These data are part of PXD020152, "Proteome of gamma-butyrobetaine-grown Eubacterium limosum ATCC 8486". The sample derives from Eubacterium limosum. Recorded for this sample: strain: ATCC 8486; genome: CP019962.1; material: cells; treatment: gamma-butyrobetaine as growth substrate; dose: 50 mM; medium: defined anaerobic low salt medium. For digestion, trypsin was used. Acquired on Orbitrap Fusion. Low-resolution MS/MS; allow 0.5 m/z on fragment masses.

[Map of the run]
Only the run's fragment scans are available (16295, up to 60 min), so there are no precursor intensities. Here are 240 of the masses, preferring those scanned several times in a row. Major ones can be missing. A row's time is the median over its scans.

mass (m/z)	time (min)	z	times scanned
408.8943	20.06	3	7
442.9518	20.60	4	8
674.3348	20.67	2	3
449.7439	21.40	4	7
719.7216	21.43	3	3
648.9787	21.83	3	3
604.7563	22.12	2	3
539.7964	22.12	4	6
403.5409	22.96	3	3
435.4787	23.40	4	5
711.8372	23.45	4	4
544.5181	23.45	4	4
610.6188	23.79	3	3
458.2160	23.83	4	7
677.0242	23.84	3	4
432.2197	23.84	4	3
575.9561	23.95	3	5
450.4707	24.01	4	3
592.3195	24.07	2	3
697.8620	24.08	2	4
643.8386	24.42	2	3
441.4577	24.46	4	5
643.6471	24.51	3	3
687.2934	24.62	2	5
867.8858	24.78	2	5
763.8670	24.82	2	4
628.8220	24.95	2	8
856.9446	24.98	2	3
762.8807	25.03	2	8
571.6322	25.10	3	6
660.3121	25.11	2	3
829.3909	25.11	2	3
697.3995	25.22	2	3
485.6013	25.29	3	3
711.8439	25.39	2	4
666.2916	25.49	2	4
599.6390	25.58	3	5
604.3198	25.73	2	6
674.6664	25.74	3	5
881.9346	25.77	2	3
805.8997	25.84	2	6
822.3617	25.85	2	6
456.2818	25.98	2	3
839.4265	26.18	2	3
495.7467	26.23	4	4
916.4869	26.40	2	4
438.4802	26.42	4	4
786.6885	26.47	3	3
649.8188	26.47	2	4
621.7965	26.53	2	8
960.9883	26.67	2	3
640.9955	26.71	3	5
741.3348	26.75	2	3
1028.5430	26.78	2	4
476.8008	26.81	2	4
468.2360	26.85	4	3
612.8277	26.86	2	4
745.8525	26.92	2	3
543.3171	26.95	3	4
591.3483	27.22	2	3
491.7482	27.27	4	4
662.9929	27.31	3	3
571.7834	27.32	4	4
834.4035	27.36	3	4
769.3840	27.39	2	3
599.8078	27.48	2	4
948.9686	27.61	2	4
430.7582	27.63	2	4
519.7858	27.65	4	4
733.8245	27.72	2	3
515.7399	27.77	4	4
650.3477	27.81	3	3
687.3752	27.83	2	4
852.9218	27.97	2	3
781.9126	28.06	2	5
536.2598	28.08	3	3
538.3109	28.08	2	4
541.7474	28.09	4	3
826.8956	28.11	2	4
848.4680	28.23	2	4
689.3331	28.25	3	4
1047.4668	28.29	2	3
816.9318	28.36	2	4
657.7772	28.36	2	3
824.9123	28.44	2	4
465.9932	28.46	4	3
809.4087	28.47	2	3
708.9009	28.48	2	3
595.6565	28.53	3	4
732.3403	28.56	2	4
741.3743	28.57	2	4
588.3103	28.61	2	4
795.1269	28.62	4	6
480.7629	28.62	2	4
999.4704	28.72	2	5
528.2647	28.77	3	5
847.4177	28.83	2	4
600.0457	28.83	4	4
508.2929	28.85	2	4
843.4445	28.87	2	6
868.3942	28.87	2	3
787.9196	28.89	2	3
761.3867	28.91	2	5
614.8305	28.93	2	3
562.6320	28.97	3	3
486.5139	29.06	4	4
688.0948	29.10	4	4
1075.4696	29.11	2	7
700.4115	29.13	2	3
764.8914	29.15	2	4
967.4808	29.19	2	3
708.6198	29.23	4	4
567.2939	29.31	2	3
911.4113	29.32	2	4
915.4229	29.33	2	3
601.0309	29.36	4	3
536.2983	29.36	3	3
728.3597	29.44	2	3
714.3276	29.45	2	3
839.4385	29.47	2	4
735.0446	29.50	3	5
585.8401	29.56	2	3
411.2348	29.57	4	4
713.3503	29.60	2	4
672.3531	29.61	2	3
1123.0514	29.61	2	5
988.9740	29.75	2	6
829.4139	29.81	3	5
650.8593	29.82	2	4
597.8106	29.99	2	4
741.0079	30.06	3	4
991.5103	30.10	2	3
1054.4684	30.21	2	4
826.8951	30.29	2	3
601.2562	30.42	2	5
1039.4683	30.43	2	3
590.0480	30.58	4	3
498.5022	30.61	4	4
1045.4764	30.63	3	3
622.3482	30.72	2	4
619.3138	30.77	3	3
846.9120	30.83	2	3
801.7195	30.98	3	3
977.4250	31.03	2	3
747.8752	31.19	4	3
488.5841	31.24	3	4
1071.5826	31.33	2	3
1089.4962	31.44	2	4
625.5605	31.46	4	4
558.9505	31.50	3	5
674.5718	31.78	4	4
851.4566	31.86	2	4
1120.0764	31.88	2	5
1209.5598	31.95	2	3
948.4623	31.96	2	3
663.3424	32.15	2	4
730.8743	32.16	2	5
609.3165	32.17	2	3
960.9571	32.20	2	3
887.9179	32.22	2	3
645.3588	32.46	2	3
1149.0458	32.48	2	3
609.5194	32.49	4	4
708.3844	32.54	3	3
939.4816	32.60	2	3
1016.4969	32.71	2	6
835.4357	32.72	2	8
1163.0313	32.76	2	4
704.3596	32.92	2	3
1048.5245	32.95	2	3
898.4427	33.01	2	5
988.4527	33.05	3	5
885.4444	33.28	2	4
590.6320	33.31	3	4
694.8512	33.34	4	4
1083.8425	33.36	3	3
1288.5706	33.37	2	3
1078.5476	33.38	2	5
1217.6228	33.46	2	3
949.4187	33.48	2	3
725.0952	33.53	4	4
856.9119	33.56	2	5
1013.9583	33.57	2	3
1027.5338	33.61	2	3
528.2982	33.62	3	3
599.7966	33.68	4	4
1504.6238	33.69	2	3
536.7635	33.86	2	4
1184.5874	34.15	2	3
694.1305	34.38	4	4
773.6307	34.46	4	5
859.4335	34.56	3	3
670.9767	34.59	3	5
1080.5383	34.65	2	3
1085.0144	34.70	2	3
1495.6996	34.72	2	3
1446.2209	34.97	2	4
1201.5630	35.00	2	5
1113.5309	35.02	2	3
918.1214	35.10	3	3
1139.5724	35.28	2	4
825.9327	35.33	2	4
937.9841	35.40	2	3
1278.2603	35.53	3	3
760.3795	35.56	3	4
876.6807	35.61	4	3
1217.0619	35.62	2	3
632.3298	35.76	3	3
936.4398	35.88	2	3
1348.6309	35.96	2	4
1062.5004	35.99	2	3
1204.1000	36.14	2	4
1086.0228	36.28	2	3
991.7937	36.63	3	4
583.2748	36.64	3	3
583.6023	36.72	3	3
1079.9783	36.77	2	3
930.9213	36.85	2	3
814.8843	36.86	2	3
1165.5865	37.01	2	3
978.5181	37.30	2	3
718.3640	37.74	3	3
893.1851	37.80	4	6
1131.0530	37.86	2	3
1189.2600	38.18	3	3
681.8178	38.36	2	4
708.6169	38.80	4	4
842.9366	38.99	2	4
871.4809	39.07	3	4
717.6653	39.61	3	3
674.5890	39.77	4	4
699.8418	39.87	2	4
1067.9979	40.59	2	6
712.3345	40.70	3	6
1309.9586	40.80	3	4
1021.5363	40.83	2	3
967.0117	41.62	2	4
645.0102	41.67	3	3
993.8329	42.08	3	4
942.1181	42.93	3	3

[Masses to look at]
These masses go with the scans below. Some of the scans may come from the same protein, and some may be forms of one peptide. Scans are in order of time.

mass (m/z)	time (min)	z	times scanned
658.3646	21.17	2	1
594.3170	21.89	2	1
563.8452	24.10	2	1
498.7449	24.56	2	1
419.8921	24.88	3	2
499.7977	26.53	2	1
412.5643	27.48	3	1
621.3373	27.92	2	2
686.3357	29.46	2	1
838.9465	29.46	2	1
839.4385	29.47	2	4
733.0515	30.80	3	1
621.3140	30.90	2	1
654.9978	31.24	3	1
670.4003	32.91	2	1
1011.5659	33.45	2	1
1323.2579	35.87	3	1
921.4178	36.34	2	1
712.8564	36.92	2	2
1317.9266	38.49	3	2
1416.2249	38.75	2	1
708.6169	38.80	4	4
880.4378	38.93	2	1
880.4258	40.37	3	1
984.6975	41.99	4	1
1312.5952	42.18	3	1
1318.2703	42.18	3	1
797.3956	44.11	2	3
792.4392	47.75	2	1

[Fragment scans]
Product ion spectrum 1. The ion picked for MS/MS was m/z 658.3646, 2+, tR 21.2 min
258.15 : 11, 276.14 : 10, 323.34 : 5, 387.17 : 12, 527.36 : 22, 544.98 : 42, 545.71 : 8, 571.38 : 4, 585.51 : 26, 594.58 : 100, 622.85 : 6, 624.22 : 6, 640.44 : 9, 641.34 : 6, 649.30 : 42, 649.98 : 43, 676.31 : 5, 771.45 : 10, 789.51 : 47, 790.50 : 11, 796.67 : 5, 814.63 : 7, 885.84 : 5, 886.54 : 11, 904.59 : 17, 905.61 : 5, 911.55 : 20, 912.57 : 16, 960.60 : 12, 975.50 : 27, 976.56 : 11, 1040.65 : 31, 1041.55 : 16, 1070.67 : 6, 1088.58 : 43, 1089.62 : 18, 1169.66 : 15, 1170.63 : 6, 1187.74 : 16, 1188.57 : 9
Matched peaks:
- 258.15: y2-18
- 276.14: y2
- 323.34: b3-18
- 387.17: y3-18
- 527.36: b5
- 544.98: y9^2
- 585.51: b10^2 or y10-18^2
- 594.58: y10^2
- 640.44: b6
- 649.30: prec-18^2
- 676.31: y5
- 771.45: y6-18
- 789.51: y6
- 790.50: y6 iso1
- 796.67: b7
- 886.54: y7-18
- 904.59: y7
- 905.61: y7 iso1
- 911.55: b8
- 975.50: y8
- 976.56: y8 iso1
- 1040.65: b9
- 1041.55: b9 iso1
- 1070.67: y9-18
- 1088.58: y9
- 1089.62: y9 iso1
- 1169.66: b10
- 1187.74: y10
- 1188.57: y10 iso1
Sequences that fit:
1. KVLADIRDEEK [very high]

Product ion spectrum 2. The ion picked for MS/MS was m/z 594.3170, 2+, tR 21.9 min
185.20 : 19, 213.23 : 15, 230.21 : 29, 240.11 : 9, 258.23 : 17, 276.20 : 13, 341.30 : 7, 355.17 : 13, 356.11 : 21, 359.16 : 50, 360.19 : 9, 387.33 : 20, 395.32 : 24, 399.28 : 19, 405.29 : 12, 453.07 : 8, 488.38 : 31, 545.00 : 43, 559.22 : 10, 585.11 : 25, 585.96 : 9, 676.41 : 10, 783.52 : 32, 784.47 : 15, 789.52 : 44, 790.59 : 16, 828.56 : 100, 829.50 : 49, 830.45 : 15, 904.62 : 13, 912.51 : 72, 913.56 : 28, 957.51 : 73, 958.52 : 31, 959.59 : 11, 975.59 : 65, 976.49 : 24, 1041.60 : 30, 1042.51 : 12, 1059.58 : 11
Against scan 1, this peptide measures about 128.10 Da lighter. Shared peaks include that scan's y2, y5, y6, y7, y8 and y9^2. Shifted by that mass: scan 1's b5 to 399.28 (b4 here), b8 to 783.52 (b7 here), b9 to 912.51 (b8 here), b10 to 1041.60 (b9 here).
Matched peaks:
- 185.20: a2
- 213.23: b2
- 258.23: y2-18
- 276.20: y2
- 387.33: y3-18
- 395.32: y6^2
- 399.28: b4
- 405.29: y3
- 453.07: y7^2
- 488.38: y8^2
- 545.00: y9^2
- 676.41: y5
- 783.52: b7
- 784.47: b7 iso1
- 789.52: y6
- 790.59: y6 iso1
- 904.62: y7
- 912.51: b8
- 913.56: b8 iso1
- 975.59: y8
- 976.49: y8 iso1
- 1041.60: b9
- 1042.51: b9 iso1
Sequences that fit:
1. VLADIRDEEK [very high]

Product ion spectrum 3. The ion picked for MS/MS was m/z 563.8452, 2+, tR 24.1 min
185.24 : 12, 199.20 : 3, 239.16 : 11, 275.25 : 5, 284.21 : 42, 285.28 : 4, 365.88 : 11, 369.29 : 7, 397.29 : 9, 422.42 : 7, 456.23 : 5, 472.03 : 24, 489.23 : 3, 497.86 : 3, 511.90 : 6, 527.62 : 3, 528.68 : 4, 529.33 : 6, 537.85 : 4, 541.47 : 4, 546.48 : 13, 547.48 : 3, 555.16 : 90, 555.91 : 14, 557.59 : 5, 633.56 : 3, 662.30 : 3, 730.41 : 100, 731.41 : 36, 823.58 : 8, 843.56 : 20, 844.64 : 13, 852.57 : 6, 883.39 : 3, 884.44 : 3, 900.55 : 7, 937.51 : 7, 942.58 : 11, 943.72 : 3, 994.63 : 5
Matched peaks:
- 185.24: b2
- 275.25: y2
- 284.21: b3
- 365.88: y7^2
- 369.29: a4
- 397.29: b4
- 422.42: y8^2
- 472.03: y9^2
- 489.23: y4
- 555.16: prec-18^2
- 730.41: y7
- 731.41: y7 iso1
- 843.56: y8
- 844.64: y8 iso1
- 852.57: b9
- 942.58: y9
- 943.72: y9 iso1
Sequences that fit:
1. ALVIPGSVDKK [very high]

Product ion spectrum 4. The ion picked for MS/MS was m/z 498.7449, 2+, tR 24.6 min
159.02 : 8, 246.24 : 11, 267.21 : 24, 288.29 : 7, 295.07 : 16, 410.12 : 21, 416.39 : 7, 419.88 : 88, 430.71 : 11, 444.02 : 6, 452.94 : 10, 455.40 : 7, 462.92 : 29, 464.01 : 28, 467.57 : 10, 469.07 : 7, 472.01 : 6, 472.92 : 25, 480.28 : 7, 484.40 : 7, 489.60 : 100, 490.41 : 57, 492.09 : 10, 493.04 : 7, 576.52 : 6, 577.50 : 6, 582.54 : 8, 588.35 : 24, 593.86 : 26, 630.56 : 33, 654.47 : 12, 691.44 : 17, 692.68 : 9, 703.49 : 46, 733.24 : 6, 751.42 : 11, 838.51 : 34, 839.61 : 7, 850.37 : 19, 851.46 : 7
Matched peaks: nothing assigned
Sequences that fit: no reliable match

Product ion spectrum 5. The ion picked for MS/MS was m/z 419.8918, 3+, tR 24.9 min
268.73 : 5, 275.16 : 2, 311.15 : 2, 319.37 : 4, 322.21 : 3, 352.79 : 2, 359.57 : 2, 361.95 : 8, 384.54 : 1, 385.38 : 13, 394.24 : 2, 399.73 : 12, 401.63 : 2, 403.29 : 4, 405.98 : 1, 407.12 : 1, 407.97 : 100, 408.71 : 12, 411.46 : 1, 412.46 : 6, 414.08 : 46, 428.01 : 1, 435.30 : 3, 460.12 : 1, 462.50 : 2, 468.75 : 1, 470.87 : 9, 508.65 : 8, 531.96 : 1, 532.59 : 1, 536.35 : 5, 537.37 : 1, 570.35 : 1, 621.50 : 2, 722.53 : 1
Matched peaks:
- 268.73: y4^2
- 319.37: y5^2
- 352.79: b7-18^2
- 361.95: b7^2
- 403.29: b8-18^2
- 412.46: b8^2
- 414.08: prec-18^3
- 435.30: y3
- 536.35: y4
- 537.37: y4 iso1
Sequences that fit:
1. AHIGELTTLM(ox)R [very high]

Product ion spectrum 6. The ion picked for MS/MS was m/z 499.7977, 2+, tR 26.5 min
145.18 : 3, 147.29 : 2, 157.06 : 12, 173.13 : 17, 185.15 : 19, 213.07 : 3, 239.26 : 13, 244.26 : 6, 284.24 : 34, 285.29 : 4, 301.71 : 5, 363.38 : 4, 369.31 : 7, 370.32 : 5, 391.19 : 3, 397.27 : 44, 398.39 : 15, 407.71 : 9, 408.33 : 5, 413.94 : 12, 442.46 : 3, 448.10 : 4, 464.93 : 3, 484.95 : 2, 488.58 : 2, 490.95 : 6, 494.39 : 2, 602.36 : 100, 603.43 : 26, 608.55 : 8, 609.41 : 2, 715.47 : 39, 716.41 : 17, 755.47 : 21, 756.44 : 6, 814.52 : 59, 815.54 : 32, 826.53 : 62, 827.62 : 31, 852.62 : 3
Against scan 3, this peptide measures about 128.09 Da lighter. The peaks in common include that scan's b2, b3, b4 and b9. Shifted by that mass, divided by the ion's charge: scan 3's y2 to 147.29 (y1 here), y7 to 602.36 (y6 here), y7^2 to 301.71 (y6^2 here), y8 to 715.47 (y7 here), y9 to 814.52 (y8 here).
Matched peaks:
- 147.29: y1
- 157.06: a2
- 185.15: b2
- 284.24: b3
- 301.71: y6^2
- 369.31: a4
- 397.27: b4
- 398.39: b4 iso1
- 407.71: y8^2
- 490.95: prec-18^2
- 494.39: b5
- 602.36: y6
- 603.43: y6 iso1
- 715.47: y7
- 716.41: y7 iso1
- 814.52: y8
- 815.54: y8 iso1
- 852.62: b9
Sequences that fit:
1. ALVIPGSVDK [very high]

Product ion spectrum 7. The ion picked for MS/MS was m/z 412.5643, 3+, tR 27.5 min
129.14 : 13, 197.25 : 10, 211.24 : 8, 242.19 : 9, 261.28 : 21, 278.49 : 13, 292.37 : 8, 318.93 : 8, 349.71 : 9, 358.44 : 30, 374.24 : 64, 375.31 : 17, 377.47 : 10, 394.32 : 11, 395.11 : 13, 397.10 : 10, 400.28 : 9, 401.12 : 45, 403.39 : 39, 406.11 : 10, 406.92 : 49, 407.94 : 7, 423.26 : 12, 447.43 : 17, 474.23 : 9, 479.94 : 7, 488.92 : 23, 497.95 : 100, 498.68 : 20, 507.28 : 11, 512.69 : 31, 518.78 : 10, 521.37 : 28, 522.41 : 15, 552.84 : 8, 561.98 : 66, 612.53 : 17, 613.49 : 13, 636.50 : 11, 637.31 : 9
Matched peaks:
- 129.14: y1-18
- 242.19: b2
- 261.28: y2
- 318.93: y5^2
- 358.44: b6^2
- 374.24: y3
- 375.31: y3 iso1
- 406.92: prec-18^3
- 497.95: y8^2
- 521.37: y4
- 552.84: y9-18^2
- 561.98: y9^2
- 636.50: y5
Sequences that fit:
1. IKPFNDFINK [very high]

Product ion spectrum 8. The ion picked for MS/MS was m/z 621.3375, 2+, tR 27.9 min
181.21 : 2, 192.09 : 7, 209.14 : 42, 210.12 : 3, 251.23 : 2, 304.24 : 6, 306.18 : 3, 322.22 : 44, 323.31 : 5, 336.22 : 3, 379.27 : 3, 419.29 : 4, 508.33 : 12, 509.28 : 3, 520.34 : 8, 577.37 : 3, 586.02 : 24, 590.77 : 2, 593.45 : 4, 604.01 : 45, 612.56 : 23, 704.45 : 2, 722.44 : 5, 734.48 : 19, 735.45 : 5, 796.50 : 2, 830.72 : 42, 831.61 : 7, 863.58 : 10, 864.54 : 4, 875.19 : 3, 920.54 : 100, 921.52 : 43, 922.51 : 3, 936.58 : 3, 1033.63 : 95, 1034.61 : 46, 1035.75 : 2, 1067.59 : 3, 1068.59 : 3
Matched peaks:
- 181.21: a2
- 192.09: b2-17
- 209.14: b2
- 304.24: b3-18
- 306.18: y2
- 322.22: b3
- 379.27: b4
- 419.29: y3
- 508.33: b5
- 509.28: b5 iso1
- 520.34: y4
- 586.02: y10^2
- 593.45: a6
- 612.56: prec-18^2
- 704.45: b7-18
- 722.44: b7
- 734.48: y6
- 735.45: y6 iso1
- 863.58: y7
- 864.54: y7 iso1
- 920.54: y8
- 921.52: y8 iso1
- 936.58: b9
- 1033.63: y9
- 1034.61: y9 iso1
- 1067.59: b10
Sequences that fit:
1. AHIGELTTLMR [very high]

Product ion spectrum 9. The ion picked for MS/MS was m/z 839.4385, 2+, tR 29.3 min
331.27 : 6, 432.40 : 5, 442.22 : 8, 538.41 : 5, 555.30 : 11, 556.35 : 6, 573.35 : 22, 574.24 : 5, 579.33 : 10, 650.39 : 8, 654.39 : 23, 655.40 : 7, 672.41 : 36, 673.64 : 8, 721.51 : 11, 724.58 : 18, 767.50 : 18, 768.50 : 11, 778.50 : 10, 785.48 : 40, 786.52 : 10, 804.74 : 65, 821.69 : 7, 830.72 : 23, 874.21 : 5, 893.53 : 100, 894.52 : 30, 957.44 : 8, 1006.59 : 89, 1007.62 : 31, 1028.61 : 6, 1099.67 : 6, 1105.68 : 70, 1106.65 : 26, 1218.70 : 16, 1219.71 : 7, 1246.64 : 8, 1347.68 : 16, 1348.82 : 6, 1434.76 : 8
Matched peaks:
- 331.27: y3
- 442.22: b4-18
- 555.30: b5-18
- 573.35: b5
- 574.24: b5 iso1
- 579.33: y5
- 650.39: y6
- 654.39: b6-18
- 672.41: b6
- 721.51: y7
- 724.58: y14^2
- 767.50: b7-18
- 778.50: y8
- 785.48: b7
- 786.52: b7 iso1
- 830.72: prec-18^2
- 893.53: y9
- 894.52: y9 iso1
- 957.44: b9
- 1006.59: y10
- 1007.62: y10 iso1
- 1028.61: b10
- 1099.67: b11
- 1105.68: y11
- 1106.65: y11 iso1
- 1218.70: y12
- 1219.71: y12 iso1
- 1246.64: b12
- 1347.68: b13
- 1348.82: b13 iso1
- 1434.76: b14
Sequences that fit:
1. TETQIVIN(deam)GAAFTSPK [very high]

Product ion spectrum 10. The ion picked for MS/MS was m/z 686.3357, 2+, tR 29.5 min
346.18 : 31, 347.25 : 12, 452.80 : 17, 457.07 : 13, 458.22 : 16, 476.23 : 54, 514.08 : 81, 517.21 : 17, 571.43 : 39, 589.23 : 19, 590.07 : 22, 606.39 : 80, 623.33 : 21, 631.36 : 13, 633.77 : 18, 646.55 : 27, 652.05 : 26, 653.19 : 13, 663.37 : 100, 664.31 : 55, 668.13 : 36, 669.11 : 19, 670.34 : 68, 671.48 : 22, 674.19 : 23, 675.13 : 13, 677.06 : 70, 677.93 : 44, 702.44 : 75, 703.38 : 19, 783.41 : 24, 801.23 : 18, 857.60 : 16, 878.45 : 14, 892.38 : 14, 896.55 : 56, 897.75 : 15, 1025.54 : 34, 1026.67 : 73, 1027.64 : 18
Matched peaks:
- 346.18: b3
- 347.25: y3
- 458.22: y4-18
- 476.23: y4
- 514.08: y9^2
- 571.43: y10^2 or b5
- 670.34: b6
- 671.48: b6 iso1
- 677.06: prec-18^2
- 702.44: y6
- 703.38: y6 iso1
- 783.41: b7
- 878.45: b8-18
- 896.55: b8
- 1025.54: b9
- 1026.67: y9
- 1027.64: y9 iso1
Sequences that fit:
1. N(deam)DDPQVLIEEAK [high]

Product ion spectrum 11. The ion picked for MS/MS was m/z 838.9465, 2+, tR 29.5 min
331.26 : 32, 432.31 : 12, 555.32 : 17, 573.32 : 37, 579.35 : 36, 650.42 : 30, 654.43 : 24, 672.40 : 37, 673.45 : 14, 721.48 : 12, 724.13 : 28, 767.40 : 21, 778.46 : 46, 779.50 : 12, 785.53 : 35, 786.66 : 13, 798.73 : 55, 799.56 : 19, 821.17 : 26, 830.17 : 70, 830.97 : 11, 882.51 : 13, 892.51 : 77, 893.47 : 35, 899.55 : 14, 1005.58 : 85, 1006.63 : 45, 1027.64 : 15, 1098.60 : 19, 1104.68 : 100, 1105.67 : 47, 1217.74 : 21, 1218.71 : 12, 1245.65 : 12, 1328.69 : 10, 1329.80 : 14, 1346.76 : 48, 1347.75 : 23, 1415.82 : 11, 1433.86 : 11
Relative to scan 9, the neutral mass is about 0.98 Da lighter. The peaks in common include that scan's b6, b7, y3, y5, y6, y7, y8 and y14^2.
Matched peaks:
- 331.26: y3
- 432.31: y4
- 555.32: b5-18
- 573.32: b5
- 579.35: y5
- 650.42: y6
- 654.43: b6-18
- 672.40: b6
- 721.48: y7
- 724.13: y14^2
- 767.40: b7-18
- 778.46: y8
- 779.50: y8 iso1
- 785.53: b7
- 786.66: b7 iso1
- 830.17: prec-18^2
- 882.51: b8-17
- 892.51: y9
- 893.47: y9 iso1
- 899.55: b8
- 1005.58: y10
- 1006.63: y10 iso1
- 1027.64: b10
- 1098.60: b11
- 1104.68: y11
- 1105.67: y11 iso1
- 1217.74: y12
- 1218.71: y12 iso1
- 1245.65: b12
- 1328.69: b13-18
- 1329.80: b13-17
- 1346.76: b13
- 1347.75: b13 iso1
- 1415.82: b14-18
- 1433.86: b14
Sequences that fit:
1. TETQIVINGAAFTSPK [very high]

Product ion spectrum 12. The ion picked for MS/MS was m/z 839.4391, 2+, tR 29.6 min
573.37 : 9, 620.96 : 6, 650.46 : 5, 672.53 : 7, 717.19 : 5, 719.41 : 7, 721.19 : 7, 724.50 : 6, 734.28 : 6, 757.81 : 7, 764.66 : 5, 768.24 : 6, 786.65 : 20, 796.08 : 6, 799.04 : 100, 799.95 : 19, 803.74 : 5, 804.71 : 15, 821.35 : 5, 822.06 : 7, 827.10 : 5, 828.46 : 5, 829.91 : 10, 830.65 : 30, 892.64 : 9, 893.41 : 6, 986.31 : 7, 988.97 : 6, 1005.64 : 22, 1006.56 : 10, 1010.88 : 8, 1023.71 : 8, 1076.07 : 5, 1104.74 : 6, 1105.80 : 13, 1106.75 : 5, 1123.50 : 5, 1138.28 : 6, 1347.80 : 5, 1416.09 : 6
The same precursor as scan 9 and at about the same time. Recurring here: scan 9's b5, b6, b13, y6, y11 and y14^2.
Matched peaks:
- 573.37: b5
- 650.46: y6
- 672.53: b6
- 724.50: y14^2
- 830.65: prec-18^2
- 1105.80: y11
- 1106.75: y11 iso1
- 1347.80: b13
Sequences that fit:
1. TETQIVIN(deam)GAAFTSPK [moderate]

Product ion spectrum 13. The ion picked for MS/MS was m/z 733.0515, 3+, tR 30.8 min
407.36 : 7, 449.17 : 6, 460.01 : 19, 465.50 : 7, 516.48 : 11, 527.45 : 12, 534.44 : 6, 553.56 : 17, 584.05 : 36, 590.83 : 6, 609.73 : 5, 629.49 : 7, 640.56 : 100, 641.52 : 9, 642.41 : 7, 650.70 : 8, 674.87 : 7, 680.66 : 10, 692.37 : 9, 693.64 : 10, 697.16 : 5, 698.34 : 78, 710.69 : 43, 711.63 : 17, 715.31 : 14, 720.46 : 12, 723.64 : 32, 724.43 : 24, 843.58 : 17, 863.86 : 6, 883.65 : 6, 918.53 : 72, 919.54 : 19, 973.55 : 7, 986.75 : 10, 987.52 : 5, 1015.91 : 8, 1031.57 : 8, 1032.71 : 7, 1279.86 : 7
Matched peaks:
- 460.01: y8^2 or b12^3
- 516.48: y9^2
- 527.45: b9^2
- 584.05: b10^2
- 629.49: y11^2
- 640.56: b11^2
- 715.31: y13^2
- 720.46: y6
- 918.53: y8
- 919.54: y8 iso1
- 986.75: y17^2
- 1031.57: y9
- 1032.71: y9 iso1
- 1279.86: b11
Sequences that fit:
1. KPHYEIGDIIIPTDELSEK [high]

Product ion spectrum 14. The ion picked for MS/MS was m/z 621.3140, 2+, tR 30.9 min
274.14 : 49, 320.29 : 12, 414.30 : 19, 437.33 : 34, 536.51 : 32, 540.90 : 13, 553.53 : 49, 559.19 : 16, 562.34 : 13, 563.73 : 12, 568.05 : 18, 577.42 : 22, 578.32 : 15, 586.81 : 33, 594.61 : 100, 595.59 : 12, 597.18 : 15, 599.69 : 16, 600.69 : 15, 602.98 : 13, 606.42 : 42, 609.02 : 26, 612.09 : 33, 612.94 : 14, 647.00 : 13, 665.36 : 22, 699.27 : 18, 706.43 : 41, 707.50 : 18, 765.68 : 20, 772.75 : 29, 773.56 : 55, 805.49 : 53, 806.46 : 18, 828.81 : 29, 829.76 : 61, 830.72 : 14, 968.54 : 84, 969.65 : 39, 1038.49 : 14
Matched peaks:
- 274.14: b2
- 414.30: y4
- 437.33: b3
- 577.42: y5
- 612.09: prec-18^2
- 665.36: b5
- 706.43: y6
- 707.50: y6 iso1
- 805.49: y7
- 806.46: y7 iso1
- 968.54: y8
- 969.65: y8 iso1
- 1038.49: b8
Sequences that fit:
1. SWYVEYPIGK [very high]

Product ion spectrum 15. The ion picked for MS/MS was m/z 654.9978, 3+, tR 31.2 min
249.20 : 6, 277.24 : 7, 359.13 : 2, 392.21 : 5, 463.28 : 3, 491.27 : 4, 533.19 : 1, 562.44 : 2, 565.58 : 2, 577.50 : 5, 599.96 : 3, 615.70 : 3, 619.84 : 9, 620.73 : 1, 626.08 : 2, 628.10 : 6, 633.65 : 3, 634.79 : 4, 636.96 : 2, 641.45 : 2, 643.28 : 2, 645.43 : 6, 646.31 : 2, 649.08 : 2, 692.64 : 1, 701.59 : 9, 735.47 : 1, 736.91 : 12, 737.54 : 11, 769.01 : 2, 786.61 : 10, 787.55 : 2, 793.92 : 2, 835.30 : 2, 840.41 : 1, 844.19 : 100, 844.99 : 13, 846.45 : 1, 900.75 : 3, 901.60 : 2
Matched peaks:
- 249.20: a2
- 277.24: b2
- 392.21: b3
- 463.28: a4
- 491.27: b4
- 577.50: y11^2
- 701.59: y13^2
- 736.91: y14^2
- 786.61: y15^2
- 844.19: y16^2
Sequences that fit:
1. YIDVAFTGVDHVDLEAAK [high]

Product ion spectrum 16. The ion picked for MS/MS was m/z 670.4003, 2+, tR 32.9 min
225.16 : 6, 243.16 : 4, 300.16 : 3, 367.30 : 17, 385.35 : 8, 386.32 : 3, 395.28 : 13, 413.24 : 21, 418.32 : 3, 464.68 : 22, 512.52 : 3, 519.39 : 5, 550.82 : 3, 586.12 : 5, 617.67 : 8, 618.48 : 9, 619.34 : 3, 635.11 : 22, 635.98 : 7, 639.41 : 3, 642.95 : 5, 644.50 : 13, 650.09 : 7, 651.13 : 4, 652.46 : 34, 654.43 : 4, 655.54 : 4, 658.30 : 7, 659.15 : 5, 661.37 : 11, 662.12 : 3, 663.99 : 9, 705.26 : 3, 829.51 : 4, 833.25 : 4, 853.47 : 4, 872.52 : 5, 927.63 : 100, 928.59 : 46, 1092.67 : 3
Matched peaks:
- 225.16: b2-18
- 243.16: b2
- 300.16: b3
- 385.35: a4
- 395.28: b4-18
- 413.24: b4
- 418.32: y4
- 464.68: y9^2
- 519.39: y5
- 618.48: y6
- 619.34: y6 iso1
- 661.37: prec-18^2
- 927.63: y9
- 928.59: y9 iso1
Sequences that fit:
1. ELGIPLVVTSGVR [very high]

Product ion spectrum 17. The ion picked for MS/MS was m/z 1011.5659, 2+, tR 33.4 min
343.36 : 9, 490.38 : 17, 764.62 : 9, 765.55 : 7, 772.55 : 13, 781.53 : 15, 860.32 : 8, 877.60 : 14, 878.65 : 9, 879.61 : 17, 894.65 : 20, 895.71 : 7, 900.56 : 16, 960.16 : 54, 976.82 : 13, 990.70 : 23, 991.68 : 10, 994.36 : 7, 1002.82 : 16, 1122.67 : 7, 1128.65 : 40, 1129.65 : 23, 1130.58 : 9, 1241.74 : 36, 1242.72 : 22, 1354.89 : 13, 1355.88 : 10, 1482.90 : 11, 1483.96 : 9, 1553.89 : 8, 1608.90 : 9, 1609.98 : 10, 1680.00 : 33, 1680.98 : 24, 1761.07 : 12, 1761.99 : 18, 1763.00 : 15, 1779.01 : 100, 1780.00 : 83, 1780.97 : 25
Matched peaks:
- 343.36: y3
- 764.62: b7-17
- 772.55: y8
- 781.53: b7
- 877.60: b8-17
- 878.65: b8-17 iso1
- 894.65: b8
- 895.71: b8 iso1
- 900.56: y9
- 990.70: b9-17
- 991.68: b9-17 iso1
- 1002.82: prec-18^2
- 1122.67: b10
- 1128.65: y11
- 1129.65: y11 iso1
- 1241.74: y12
- 1242.72: y12 iso1
- 1354.89: y13
- 1355.88: y13 iso1
- 1482.90: y14
- 1483.96: y14 iso1
- 1553.89: y15
- 1608.90: b15
- 1609.98: b15 iso1
- 1680.00: b16
- 1680.98: b16 iso1
- 1761.07: b17-18
- 1761.99: b17-17
- 1763.00: b17-17 iso1
- 1779.01: b17
- 1780.00: b17 iso1
Sequences that fit:
1. LLNQAQLLLDQTN(deam)AAAVPK [high]

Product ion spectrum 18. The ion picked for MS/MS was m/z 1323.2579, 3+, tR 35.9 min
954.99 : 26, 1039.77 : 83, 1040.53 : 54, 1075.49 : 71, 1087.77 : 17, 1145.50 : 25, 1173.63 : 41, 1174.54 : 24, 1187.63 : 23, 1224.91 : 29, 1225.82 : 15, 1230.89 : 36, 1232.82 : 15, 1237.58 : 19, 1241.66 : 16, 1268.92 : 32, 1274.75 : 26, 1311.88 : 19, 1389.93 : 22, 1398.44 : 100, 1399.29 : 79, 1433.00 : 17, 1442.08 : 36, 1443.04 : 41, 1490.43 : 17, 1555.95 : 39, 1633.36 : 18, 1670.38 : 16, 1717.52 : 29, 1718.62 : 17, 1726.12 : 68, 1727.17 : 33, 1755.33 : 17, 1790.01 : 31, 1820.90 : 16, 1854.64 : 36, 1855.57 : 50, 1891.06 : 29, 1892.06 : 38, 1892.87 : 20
Matched peaks:
- 1039.77: b18^2
- 1173.63: y12
- 1174.54: y12 iso1
- 1398.44: b26^2
- 1433.00: b27-18^2 or b27-17^2
- 1442.08: b27^2
- 1490.43: b28^2
- 1726.12: b33^2
- 1790.01: y35^2
- 1854.64: y36^2 or b36^2
- 1891.06: y20
- 1892.06: y20 iso1
Sequences that fit:
1. LFEDGAEEVHEM(ox)M(ox)EDLGIATGSSDAQSPEGATIGSLIE [low]

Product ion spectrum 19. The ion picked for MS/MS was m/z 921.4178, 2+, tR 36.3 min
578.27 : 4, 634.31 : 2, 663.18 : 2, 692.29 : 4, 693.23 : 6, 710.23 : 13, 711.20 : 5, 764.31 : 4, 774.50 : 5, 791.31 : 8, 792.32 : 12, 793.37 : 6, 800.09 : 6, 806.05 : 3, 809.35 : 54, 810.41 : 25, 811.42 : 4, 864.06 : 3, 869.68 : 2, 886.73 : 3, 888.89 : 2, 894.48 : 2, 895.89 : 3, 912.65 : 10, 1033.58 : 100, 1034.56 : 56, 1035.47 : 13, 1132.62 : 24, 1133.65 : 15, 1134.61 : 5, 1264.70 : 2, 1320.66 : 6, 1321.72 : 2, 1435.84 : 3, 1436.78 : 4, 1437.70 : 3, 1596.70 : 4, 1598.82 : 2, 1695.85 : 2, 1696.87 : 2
Matched peaks:
- 692.29: b6-18
- 693.23: b6-17
- 710.23: b6
- 711.20: b6 iso1
- 791.31: b7-18
- 792.32: b7-17
- 793.37: b7-17 iso1
- 800.09: y14^2
- 809.35: b7
- 810.41: b7 iso1
- 864.06: y15^2
- 912.65: prec-18^2
- 1033.58: y9
- 1034.56: y9 iso1
- 1132.62: y10
- 1133.65: y10 iso1
- 1320.66: y12
- 1321.72: y12 iso1
- 1435.84: y13
- 1598.82: y14
- 1695.85: b15
- 1696.87: b15 iso1
Sequences that fit:
1. DQYDGMVPDDFDALLK [high]

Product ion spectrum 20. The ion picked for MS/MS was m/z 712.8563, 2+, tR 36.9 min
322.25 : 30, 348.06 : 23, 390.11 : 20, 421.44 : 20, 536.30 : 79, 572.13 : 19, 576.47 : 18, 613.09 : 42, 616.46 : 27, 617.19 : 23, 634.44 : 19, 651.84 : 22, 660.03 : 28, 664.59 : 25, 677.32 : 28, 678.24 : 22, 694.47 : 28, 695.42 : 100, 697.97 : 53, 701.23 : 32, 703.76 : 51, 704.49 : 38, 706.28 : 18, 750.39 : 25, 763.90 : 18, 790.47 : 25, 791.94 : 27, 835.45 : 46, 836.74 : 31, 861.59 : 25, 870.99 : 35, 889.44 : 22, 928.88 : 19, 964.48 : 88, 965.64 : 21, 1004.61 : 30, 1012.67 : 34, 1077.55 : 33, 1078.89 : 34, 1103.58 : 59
Matched peaks:
- 322.25: y2
- 348.06: b3
- 421.44: y3
- 536.30: y4
- 613.09: y10^2
- 703.76: prec-18^2
- 706.28: y6
- 790.47: b7
- 835.45: y7
- 889.44: b8
- 964.48: y8
- 965.64: y8 iso1
- 1004.61: b9
- 1077.55: y9
- 1103.58: b10
Sequences that fit:
1. EAFLEEAVDVFR [very high]

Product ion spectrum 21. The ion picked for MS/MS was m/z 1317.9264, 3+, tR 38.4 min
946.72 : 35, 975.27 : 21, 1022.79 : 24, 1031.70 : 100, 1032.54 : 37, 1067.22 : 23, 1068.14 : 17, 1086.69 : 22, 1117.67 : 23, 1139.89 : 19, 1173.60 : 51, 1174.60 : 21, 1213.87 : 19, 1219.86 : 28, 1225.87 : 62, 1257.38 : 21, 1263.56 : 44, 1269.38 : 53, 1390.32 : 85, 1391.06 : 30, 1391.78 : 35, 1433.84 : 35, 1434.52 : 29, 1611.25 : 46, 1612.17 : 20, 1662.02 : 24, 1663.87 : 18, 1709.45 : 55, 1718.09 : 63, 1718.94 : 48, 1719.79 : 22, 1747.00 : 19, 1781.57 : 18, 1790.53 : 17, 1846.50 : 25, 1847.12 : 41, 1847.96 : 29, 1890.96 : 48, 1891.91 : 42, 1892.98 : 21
Matched peaks:
- 946.72: b16^2
- 975.27: b17^2
- 1031.70: b18^2
- 1067.22: b19^2
- 1086.69: y11
- 1117.67: b20^2
- 1173.60: y12
- 1174.60: y12 iso1
- 1390.32: b26^2
- 1433.84: b27^2
- 1662.02: y17
- 1663.87: b14
- 1718.09: b33^2
- 1846.50: y36^2 or b36^2
- 1890.96: y20
Sequences that fit:
1. LFEDGAEEVHEM(ox)MEDLGIATGSSDAQSPEGATIGSLIE [low]
2. LFEDGAEEVHEMM(ox)EDLGIATGSSDAQSPEGATIGSLIE [low]
The doubt is over which residue is modified.

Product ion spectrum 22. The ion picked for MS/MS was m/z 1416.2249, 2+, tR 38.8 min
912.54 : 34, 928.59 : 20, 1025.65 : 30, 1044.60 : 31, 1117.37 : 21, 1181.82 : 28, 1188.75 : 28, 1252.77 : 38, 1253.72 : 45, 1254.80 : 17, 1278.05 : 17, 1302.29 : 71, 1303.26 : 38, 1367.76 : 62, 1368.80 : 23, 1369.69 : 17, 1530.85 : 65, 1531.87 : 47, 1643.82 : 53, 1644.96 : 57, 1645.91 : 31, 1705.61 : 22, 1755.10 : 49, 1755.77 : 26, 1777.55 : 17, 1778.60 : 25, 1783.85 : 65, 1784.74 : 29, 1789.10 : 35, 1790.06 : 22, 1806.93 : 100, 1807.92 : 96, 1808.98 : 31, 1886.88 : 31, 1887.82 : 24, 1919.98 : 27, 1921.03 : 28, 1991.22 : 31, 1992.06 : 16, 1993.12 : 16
Matched peaks:
- 912.54: b9
- 928.59: y9-17
- 1025.65: b10
- 1044.60: y10
- 1117.37: y20^2
- 1181.82: y11 or y21^2
- 1188.75: b11
- 1252.77: y12
- 1302.29: y24^2
- 1367.76: y13
- 1368.80: y13 iso1
- 1530.85: y14
- 1531.87: y14 iso1
- 1643.82: y15
- 1644.96: y15 iso1
- 1806.93: y16
- 1807.92: y16 iso1
- 1919.98: y17
- 1921.03: y17 iso1
- 1991.22: y18
- 1992.06: y18 iso1
Sequences that fit:
1. LDLAGELEAIYLYDAHVQATDNVVAK [high]

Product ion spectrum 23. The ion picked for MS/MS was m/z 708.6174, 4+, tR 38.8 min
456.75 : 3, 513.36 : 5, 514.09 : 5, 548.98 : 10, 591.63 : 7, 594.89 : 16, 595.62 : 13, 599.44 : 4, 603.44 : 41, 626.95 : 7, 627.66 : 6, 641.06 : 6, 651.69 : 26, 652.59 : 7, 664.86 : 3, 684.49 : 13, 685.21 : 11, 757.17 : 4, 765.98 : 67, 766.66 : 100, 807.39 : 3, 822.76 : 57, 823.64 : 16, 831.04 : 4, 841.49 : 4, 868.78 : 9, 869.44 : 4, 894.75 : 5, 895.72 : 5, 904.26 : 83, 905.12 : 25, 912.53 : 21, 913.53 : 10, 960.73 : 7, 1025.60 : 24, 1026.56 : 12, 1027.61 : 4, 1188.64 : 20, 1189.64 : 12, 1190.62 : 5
The same neutral mass as scan 22, in a different charge state and at about the same time. Shared peaks include scan 22's b9, b10 and b11.
Matched peaks:
- 548.98: y15^3
- 591.63: y11^2
- 594.89: b11^2
- 599.44: b6
- 603.44: y16^3
- 626.95: y12^2
- 651.69: b12^2
- 684.49: y13^2
- 765.98: y14^2
- 807.39: y22^3
- 822.76: y15^2
- 831.04: y23^3
- 841.49: b8
- 868.78: y24^3
- 904.26: y16^2
- 912.53: b9
- 913.53: b9 iso1
- 960.73: y17^2
- 1025.60: b10
- 1026.56: b10 iso1
- 1188.64: b11
- 1189.64: b11 iso1
Sequences that fit:
1. LDLAGELEAIYLYDAHVQATDNVVAK [very high]

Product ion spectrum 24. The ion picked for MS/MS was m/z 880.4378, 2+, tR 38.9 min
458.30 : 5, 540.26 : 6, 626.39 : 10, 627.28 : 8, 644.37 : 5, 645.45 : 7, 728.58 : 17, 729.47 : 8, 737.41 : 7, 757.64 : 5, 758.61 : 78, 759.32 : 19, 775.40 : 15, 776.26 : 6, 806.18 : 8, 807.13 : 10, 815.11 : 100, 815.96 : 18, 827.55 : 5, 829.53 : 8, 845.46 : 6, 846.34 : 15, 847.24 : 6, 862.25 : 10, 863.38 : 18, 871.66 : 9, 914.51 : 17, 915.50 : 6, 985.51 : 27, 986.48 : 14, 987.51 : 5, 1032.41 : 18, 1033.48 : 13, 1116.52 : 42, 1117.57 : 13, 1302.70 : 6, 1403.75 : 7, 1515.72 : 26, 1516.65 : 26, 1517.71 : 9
Matched peaks:
- 458.30: b4
- 626.39: b5-18
- 644.37: b5
- 728.58: y6
- 729.47: y6 iso1
- 775.40: b6
- 776.26: b6 iso1
- 846.34: b7
- 847.24: b7 iso1
- 871.66: prec-18^2
- 914.51: y8
- 915.50: y8 iso1
- 985.51: y9
- 986.48: y9 iso1
- 1032.41: b9
- 1033.48: b9 iso1
- 1116.52: y10
- 1117.57: y10 iso1
- 1302.70: y11
- 1403.75: y12
- 1515.72: b13
- 1516.65: b13 iso1
Sequences that fit:
1. NIETWMAGEQQNIIL [very high]

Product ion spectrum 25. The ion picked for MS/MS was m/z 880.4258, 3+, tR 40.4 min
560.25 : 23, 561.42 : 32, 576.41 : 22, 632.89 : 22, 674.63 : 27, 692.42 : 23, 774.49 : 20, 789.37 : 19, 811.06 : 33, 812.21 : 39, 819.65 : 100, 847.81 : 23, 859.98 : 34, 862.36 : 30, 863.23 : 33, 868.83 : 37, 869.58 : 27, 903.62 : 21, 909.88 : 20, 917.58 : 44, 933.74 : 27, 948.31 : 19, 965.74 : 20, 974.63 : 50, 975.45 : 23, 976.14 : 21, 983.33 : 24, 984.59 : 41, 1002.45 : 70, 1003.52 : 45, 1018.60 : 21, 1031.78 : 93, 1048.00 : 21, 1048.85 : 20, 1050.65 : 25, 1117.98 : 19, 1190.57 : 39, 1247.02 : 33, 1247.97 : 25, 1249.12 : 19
Matched peaks:
- 560.25: y5
- 576.41: y10^2
- 632.89: y11^2
- 692.42: b6
- 774.49: y7
- 789.37: b7-17
- 819.65: y14^2
- 859.98: b15-18^2 or y15-18^2
- 868.83: b15^2 or y15^2
- 903.62: y8
- 917.58: y16^2
- 933.74: b16^2
- 965.74: y17-18^2
- 974.63: y17^2
- 1002.45: b9
- 1003.52: b9 iso1
- 1031.78: b18-18^2
- 1048.00: y18^2
- 1050.65: y9
- 1190.57: b21^2
- 1247.02: b22^2
Sequences that fit:
1. MN(deam)GQIFNPVPFEITM(ox)ETLNDALK [high]
2. MNGQ(deam)IFNPVPFEITM(ox)ETLNDALK [very low]
The doubt is over which residue is modified.

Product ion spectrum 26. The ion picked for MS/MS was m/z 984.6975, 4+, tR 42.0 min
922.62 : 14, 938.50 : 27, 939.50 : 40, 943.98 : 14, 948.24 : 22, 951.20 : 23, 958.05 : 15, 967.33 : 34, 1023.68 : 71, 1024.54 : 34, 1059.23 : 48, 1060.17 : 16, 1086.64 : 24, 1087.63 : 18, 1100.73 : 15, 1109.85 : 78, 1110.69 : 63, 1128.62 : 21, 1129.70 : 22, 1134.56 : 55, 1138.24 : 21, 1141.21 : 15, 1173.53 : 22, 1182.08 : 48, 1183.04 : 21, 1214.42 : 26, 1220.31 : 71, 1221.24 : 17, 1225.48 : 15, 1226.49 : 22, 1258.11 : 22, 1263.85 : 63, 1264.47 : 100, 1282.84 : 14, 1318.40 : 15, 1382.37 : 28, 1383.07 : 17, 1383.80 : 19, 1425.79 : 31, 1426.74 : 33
Matched peaks:
- 938.50: b16^2
- 1023.68: b18^2
- 1059.23: b19^2
- 1086.64: y11
- 1087.63: y11 iso1
- 1100.73: b20-18^2
- 1109.85: b20^2
- 1138.24: b21^2
- 1173.53: y12
- 1225.48: b23^2
- 1282.84: b24^2
- 1318.40: b25^2
- 1382.37: b26^2
- 1425.79: b27^2
Sequences that fit:
1. LFEDGAEEVHEMMEDLGIATGSSDAQSPEGATIGSLIE [high]

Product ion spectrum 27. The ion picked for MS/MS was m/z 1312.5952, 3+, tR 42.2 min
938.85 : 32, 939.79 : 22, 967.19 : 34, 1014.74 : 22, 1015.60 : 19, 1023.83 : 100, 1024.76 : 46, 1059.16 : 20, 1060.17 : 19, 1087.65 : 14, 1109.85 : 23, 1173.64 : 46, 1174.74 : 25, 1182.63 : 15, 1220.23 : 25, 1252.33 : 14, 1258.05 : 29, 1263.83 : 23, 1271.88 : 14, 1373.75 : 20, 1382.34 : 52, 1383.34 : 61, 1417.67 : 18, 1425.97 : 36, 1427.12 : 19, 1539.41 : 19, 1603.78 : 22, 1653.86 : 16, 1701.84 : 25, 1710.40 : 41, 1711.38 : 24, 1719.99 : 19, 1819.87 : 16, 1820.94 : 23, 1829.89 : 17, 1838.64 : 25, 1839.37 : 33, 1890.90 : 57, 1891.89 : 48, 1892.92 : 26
Same neutral mass as scan 26, in a different charge state and at about the same time. Shared peaks include scan 26's b16^2, b18^2, b19^2, b20^2, b26^2, b27^2 and y12.
Matched peaks:
- 938.85: b16^2
- 967.19: b17^2
- 1023.83: b18^2
- 1059.16: b19^2
- 1109.85: b20^2
- 1173.64: y12
- 1174.74: y12 iso1
- 1382.34: b26^2
- 1425.97: b27^2
- 1701.84: y18-17
- 1819.87: y19
- 1838.64: y36^2 or b36^2
- 1890.90: y20
- 1891.89: y20 iso1
Sequences that fit:
1. LFEDGAEEVHEMMEDLGIATGSSDAQSPEGATIGSLIE [low]

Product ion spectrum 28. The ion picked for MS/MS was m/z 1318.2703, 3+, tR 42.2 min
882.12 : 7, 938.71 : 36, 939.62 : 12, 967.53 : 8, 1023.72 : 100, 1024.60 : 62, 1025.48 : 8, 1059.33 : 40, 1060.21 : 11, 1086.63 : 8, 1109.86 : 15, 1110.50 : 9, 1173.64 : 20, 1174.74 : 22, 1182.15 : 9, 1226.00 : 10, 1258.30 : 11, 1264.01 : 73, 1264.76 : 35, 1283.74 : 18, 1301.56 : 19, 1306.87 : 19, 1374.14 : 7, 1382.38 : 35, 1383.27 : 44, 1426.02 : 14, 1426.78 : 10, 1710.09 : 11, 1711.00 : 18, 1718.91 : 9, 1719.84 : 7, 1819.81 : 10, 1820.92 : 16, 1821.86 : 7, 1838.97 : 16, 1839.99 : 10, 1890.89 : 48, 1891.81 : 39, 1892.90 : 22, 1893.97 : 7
Matched peaks:
- 1086.63: y11
- 1173.64: y12
- 1283.74: y13-18
- 1301.56: y13
- 1718.91: y18
- 1719.84: y18 iso1
- 1819.81: y19
- 1890.89: y20
Sequences that fit:
1. LFEDGAEEVHEMM(ox)EDLGIATGSSDAQSPEGATIGSLIE isolated at M+1 [very low]
2. LFEDGAEEVHEM(ox)MEDLGIATGSSDAQSPEGATIGSLIE isolated at M+1 [very low]
The doubt is over which residue is modified.

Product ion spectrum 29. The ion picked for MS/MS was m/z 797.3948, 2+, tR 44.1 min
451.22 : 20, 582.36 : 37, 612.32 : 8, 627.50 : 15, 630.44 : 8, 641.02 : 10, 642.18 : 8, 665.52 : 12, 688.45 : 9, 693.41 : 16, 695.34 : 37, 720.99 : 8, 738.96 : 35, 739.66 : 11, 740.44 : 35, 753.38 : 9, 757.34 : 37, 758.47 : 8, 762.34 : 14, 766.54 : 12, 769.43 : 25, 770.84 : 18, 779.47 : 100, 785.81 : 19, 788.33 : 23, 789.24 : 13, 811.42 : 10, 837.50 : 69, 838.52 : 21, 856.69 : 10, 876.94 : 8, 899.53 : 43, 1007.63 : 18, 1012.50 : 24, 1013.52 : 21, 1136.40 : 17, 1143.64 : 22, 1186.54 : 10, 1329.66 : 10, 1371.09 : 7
Matched peaks: nothing assigned
Sequences that fit: no peptide assigned

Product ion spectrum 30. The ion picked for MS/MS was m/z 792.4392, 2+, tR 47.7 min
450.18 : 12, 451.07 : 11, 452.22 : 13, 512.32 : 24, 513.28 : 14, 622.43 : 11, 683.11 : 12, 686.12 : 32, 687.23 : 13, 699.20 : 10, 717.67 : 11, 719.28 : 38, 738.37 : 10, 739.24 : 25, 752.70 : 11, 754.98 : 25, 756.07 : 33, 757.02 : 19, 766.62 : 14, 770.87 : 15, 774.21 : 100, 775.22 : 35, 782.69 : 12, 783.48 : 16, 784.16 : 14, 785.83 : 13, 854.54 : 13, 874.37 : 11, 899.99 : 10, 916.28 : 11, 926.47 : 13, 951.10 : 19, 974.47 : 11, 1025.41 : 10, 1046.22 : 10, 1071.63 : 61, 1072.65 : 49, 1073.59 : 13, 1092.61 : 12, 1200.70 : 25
Matched peaks: nothing assigned
Sequences that fit: no peptide assigned

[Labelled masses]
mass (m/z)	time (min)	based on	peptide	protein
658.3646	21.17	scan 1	KVLADIRDEEK	Ubiquinone biosynthesis protein COQ7 (A0AAC9W4S5)
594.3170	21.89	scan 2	VLADIRDEEK	Ubiquinone biosynthesis protein COQ7 (A0AAC9W4S5)
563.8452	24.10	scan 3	ALVIPGSVDKK	Vitamin B12 dependent methionine synthase, activation domain (A0AAC9QUI6)
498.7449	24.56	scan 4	unknown	-
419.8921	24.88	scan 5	AHIGELTTLM(ox)R	Ubiquinone biosynthesis protein COQ7 (A0AAC9W4S5)
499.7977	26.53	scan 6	ALVIPGSVDK	Vitamin B12 dependent methionine synthase, activation domain (A0AAC9QUI6)
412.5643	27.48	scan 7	IKPFNDFINK	TIGR02453 family protein (A0AAC9W3W8)
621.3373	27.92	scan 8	AHIGELTTLMR	Ubiquinone biosynthesis protein COQ7 (A0AAC9W4S5)
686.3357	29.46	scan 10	N(deam)DDPQVLIEEAK	Hydroxyacid dehydrogenase (A0AAC9W1Y3)
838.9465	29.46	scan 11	TETQIVINGAAFTSPK	Vitamin B12 dependent methionine synthase, activation domain (A0AAC9QUI6)
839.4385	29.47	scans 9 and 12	TETQIVIN(deam)GAAFTSPK	Vitamin B12 dependent methionine synthase, activation domain (A0AAC9QUI6)
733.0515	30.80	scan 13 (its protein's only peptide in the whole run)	KPHYEIGDIIIPTDELSEK	aroK (rests on one peptide)
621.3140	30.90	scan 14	SWYVEYPIGK	TIGR02453 family protein (A0AAC9W3W8)
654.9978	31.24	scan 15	YIDVAFTGVDHVDLEAAK	Hydroxyacid dehydrogenase (A0AAC9W1Y3)
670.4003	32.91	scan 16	ELGIPLVVTSGVR	Zinc D-Ala-D-Ala carboxypeptidase (A0AAC9W0R8)
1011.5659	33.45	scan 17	LLNQAQLLLDQTN(deam)AAAVPK	Vitamin B12 dependent methionine synthase, activation domain (A0AAC9QUI6)
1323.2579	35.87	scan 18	LFEDGAEEVHEM(ox)M(ox)EDLGIATGSSDAQSPEGATIGSLIE (uncertain)	Ubiquinone biosynthesis protein COQ7 (A0AAC9W4S5), if the peptide is right
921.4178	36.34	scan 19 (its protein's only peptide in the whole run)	DQYDGMVPDDFDALLK	nth (rests on one peptide)
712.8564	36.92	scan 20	EAFLEEAVDVFR	TIGR02453 family protein (A0AAC9W3W8)
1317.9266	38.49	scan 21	LFEDGAEEVHEM(ox)MEDLGIATGSSDAQSPEGATIGSLIE (site uncertain)	Ubiquinone biosynthesis protein COQ7 (A0AAC9W4S5)
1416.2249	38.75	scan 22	LDLAGELEAIYLYDAHVQATDNVVAK	Ubiquinone biosynthesis protein COQ7 (A0AAC9W4S5)
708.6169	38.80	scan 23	LDLAGELEAIYLYDAHVQATDNVVAK	Ubiquinone biosynthesis protein COQ7 (A0AAC9W4S5)
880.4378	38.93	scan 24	NIETWMAGEQQNIIL	Hydroxyacid dehydrogenase (A0AAC9W1Y3)
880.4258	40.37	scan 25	MN(deam)GQIFNPVPFEITM(ox)ETLNDALK (site uncertain)	Vitamin B12 dependent methionine synthase, activation domain (A0AAC9QUI6)
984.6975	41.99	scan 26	LFEDGAEEVHEMMEDLGIATGSSDAQSPEGATIGSLIE	Ubiquinone biosynthesis protein COQ7 (A0AAC9W4S5)
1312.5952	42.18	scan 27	LFEDGAEEVHEMMEDLGIATGSSDAQSPEGATIGSLIE (uncertain)	Ubiquinone biosynthesis protein COQ7 (A0AAC9W4S5), if the peptide is right
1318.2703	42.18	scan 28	LFEDGAEEVHEMM(ox)EDLGIATGSSDAQSPEGATIGSLIE isolated at M+1 (only a guess)	Ubiquinone biosynthesis protein COQ7 (A0AAC9W4S5), if the peptide is right
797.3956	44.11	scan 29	unknown	-
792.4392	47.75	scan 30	unknown	-

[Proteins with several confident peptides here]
- Scans 1, 2, 5, 8, 21, 22, 23 and 26: 5 peptides of Ubiquinone biosynthesis protein COQ7 (B2M23_19825, A0AAC9W4S5). These scans cover residues 27-74 and 83-120 of its 120 residues. Scans 18, 27 and 28 may belong here too.
- Scans 3, 6, 9, 11, 17 and 25: 5 peptides of Vitamin B12 dependent methionine synthase, activation domain (B2M23_10420, A0AAC9QUI6). These scans cover residues 1-23 and 30-75 of its 195 residues. Scan 12 may belong here too.
- Scans 7, 14 and 20: 3 peptides of TIGR02453 family protein (B2M23_16875, A0AAC9W3W8). These scans cover residues 179-188, 195-206 and 208-217 of its 228 residues.
- Scans 10, 15 and 24: 3 peptides of Hydroxyacid dehydrogenase (B2M23_02585, A0AAC9W1Y3). These scans cover residues 36-47, 72-89 and 302-316 of its 316 residues.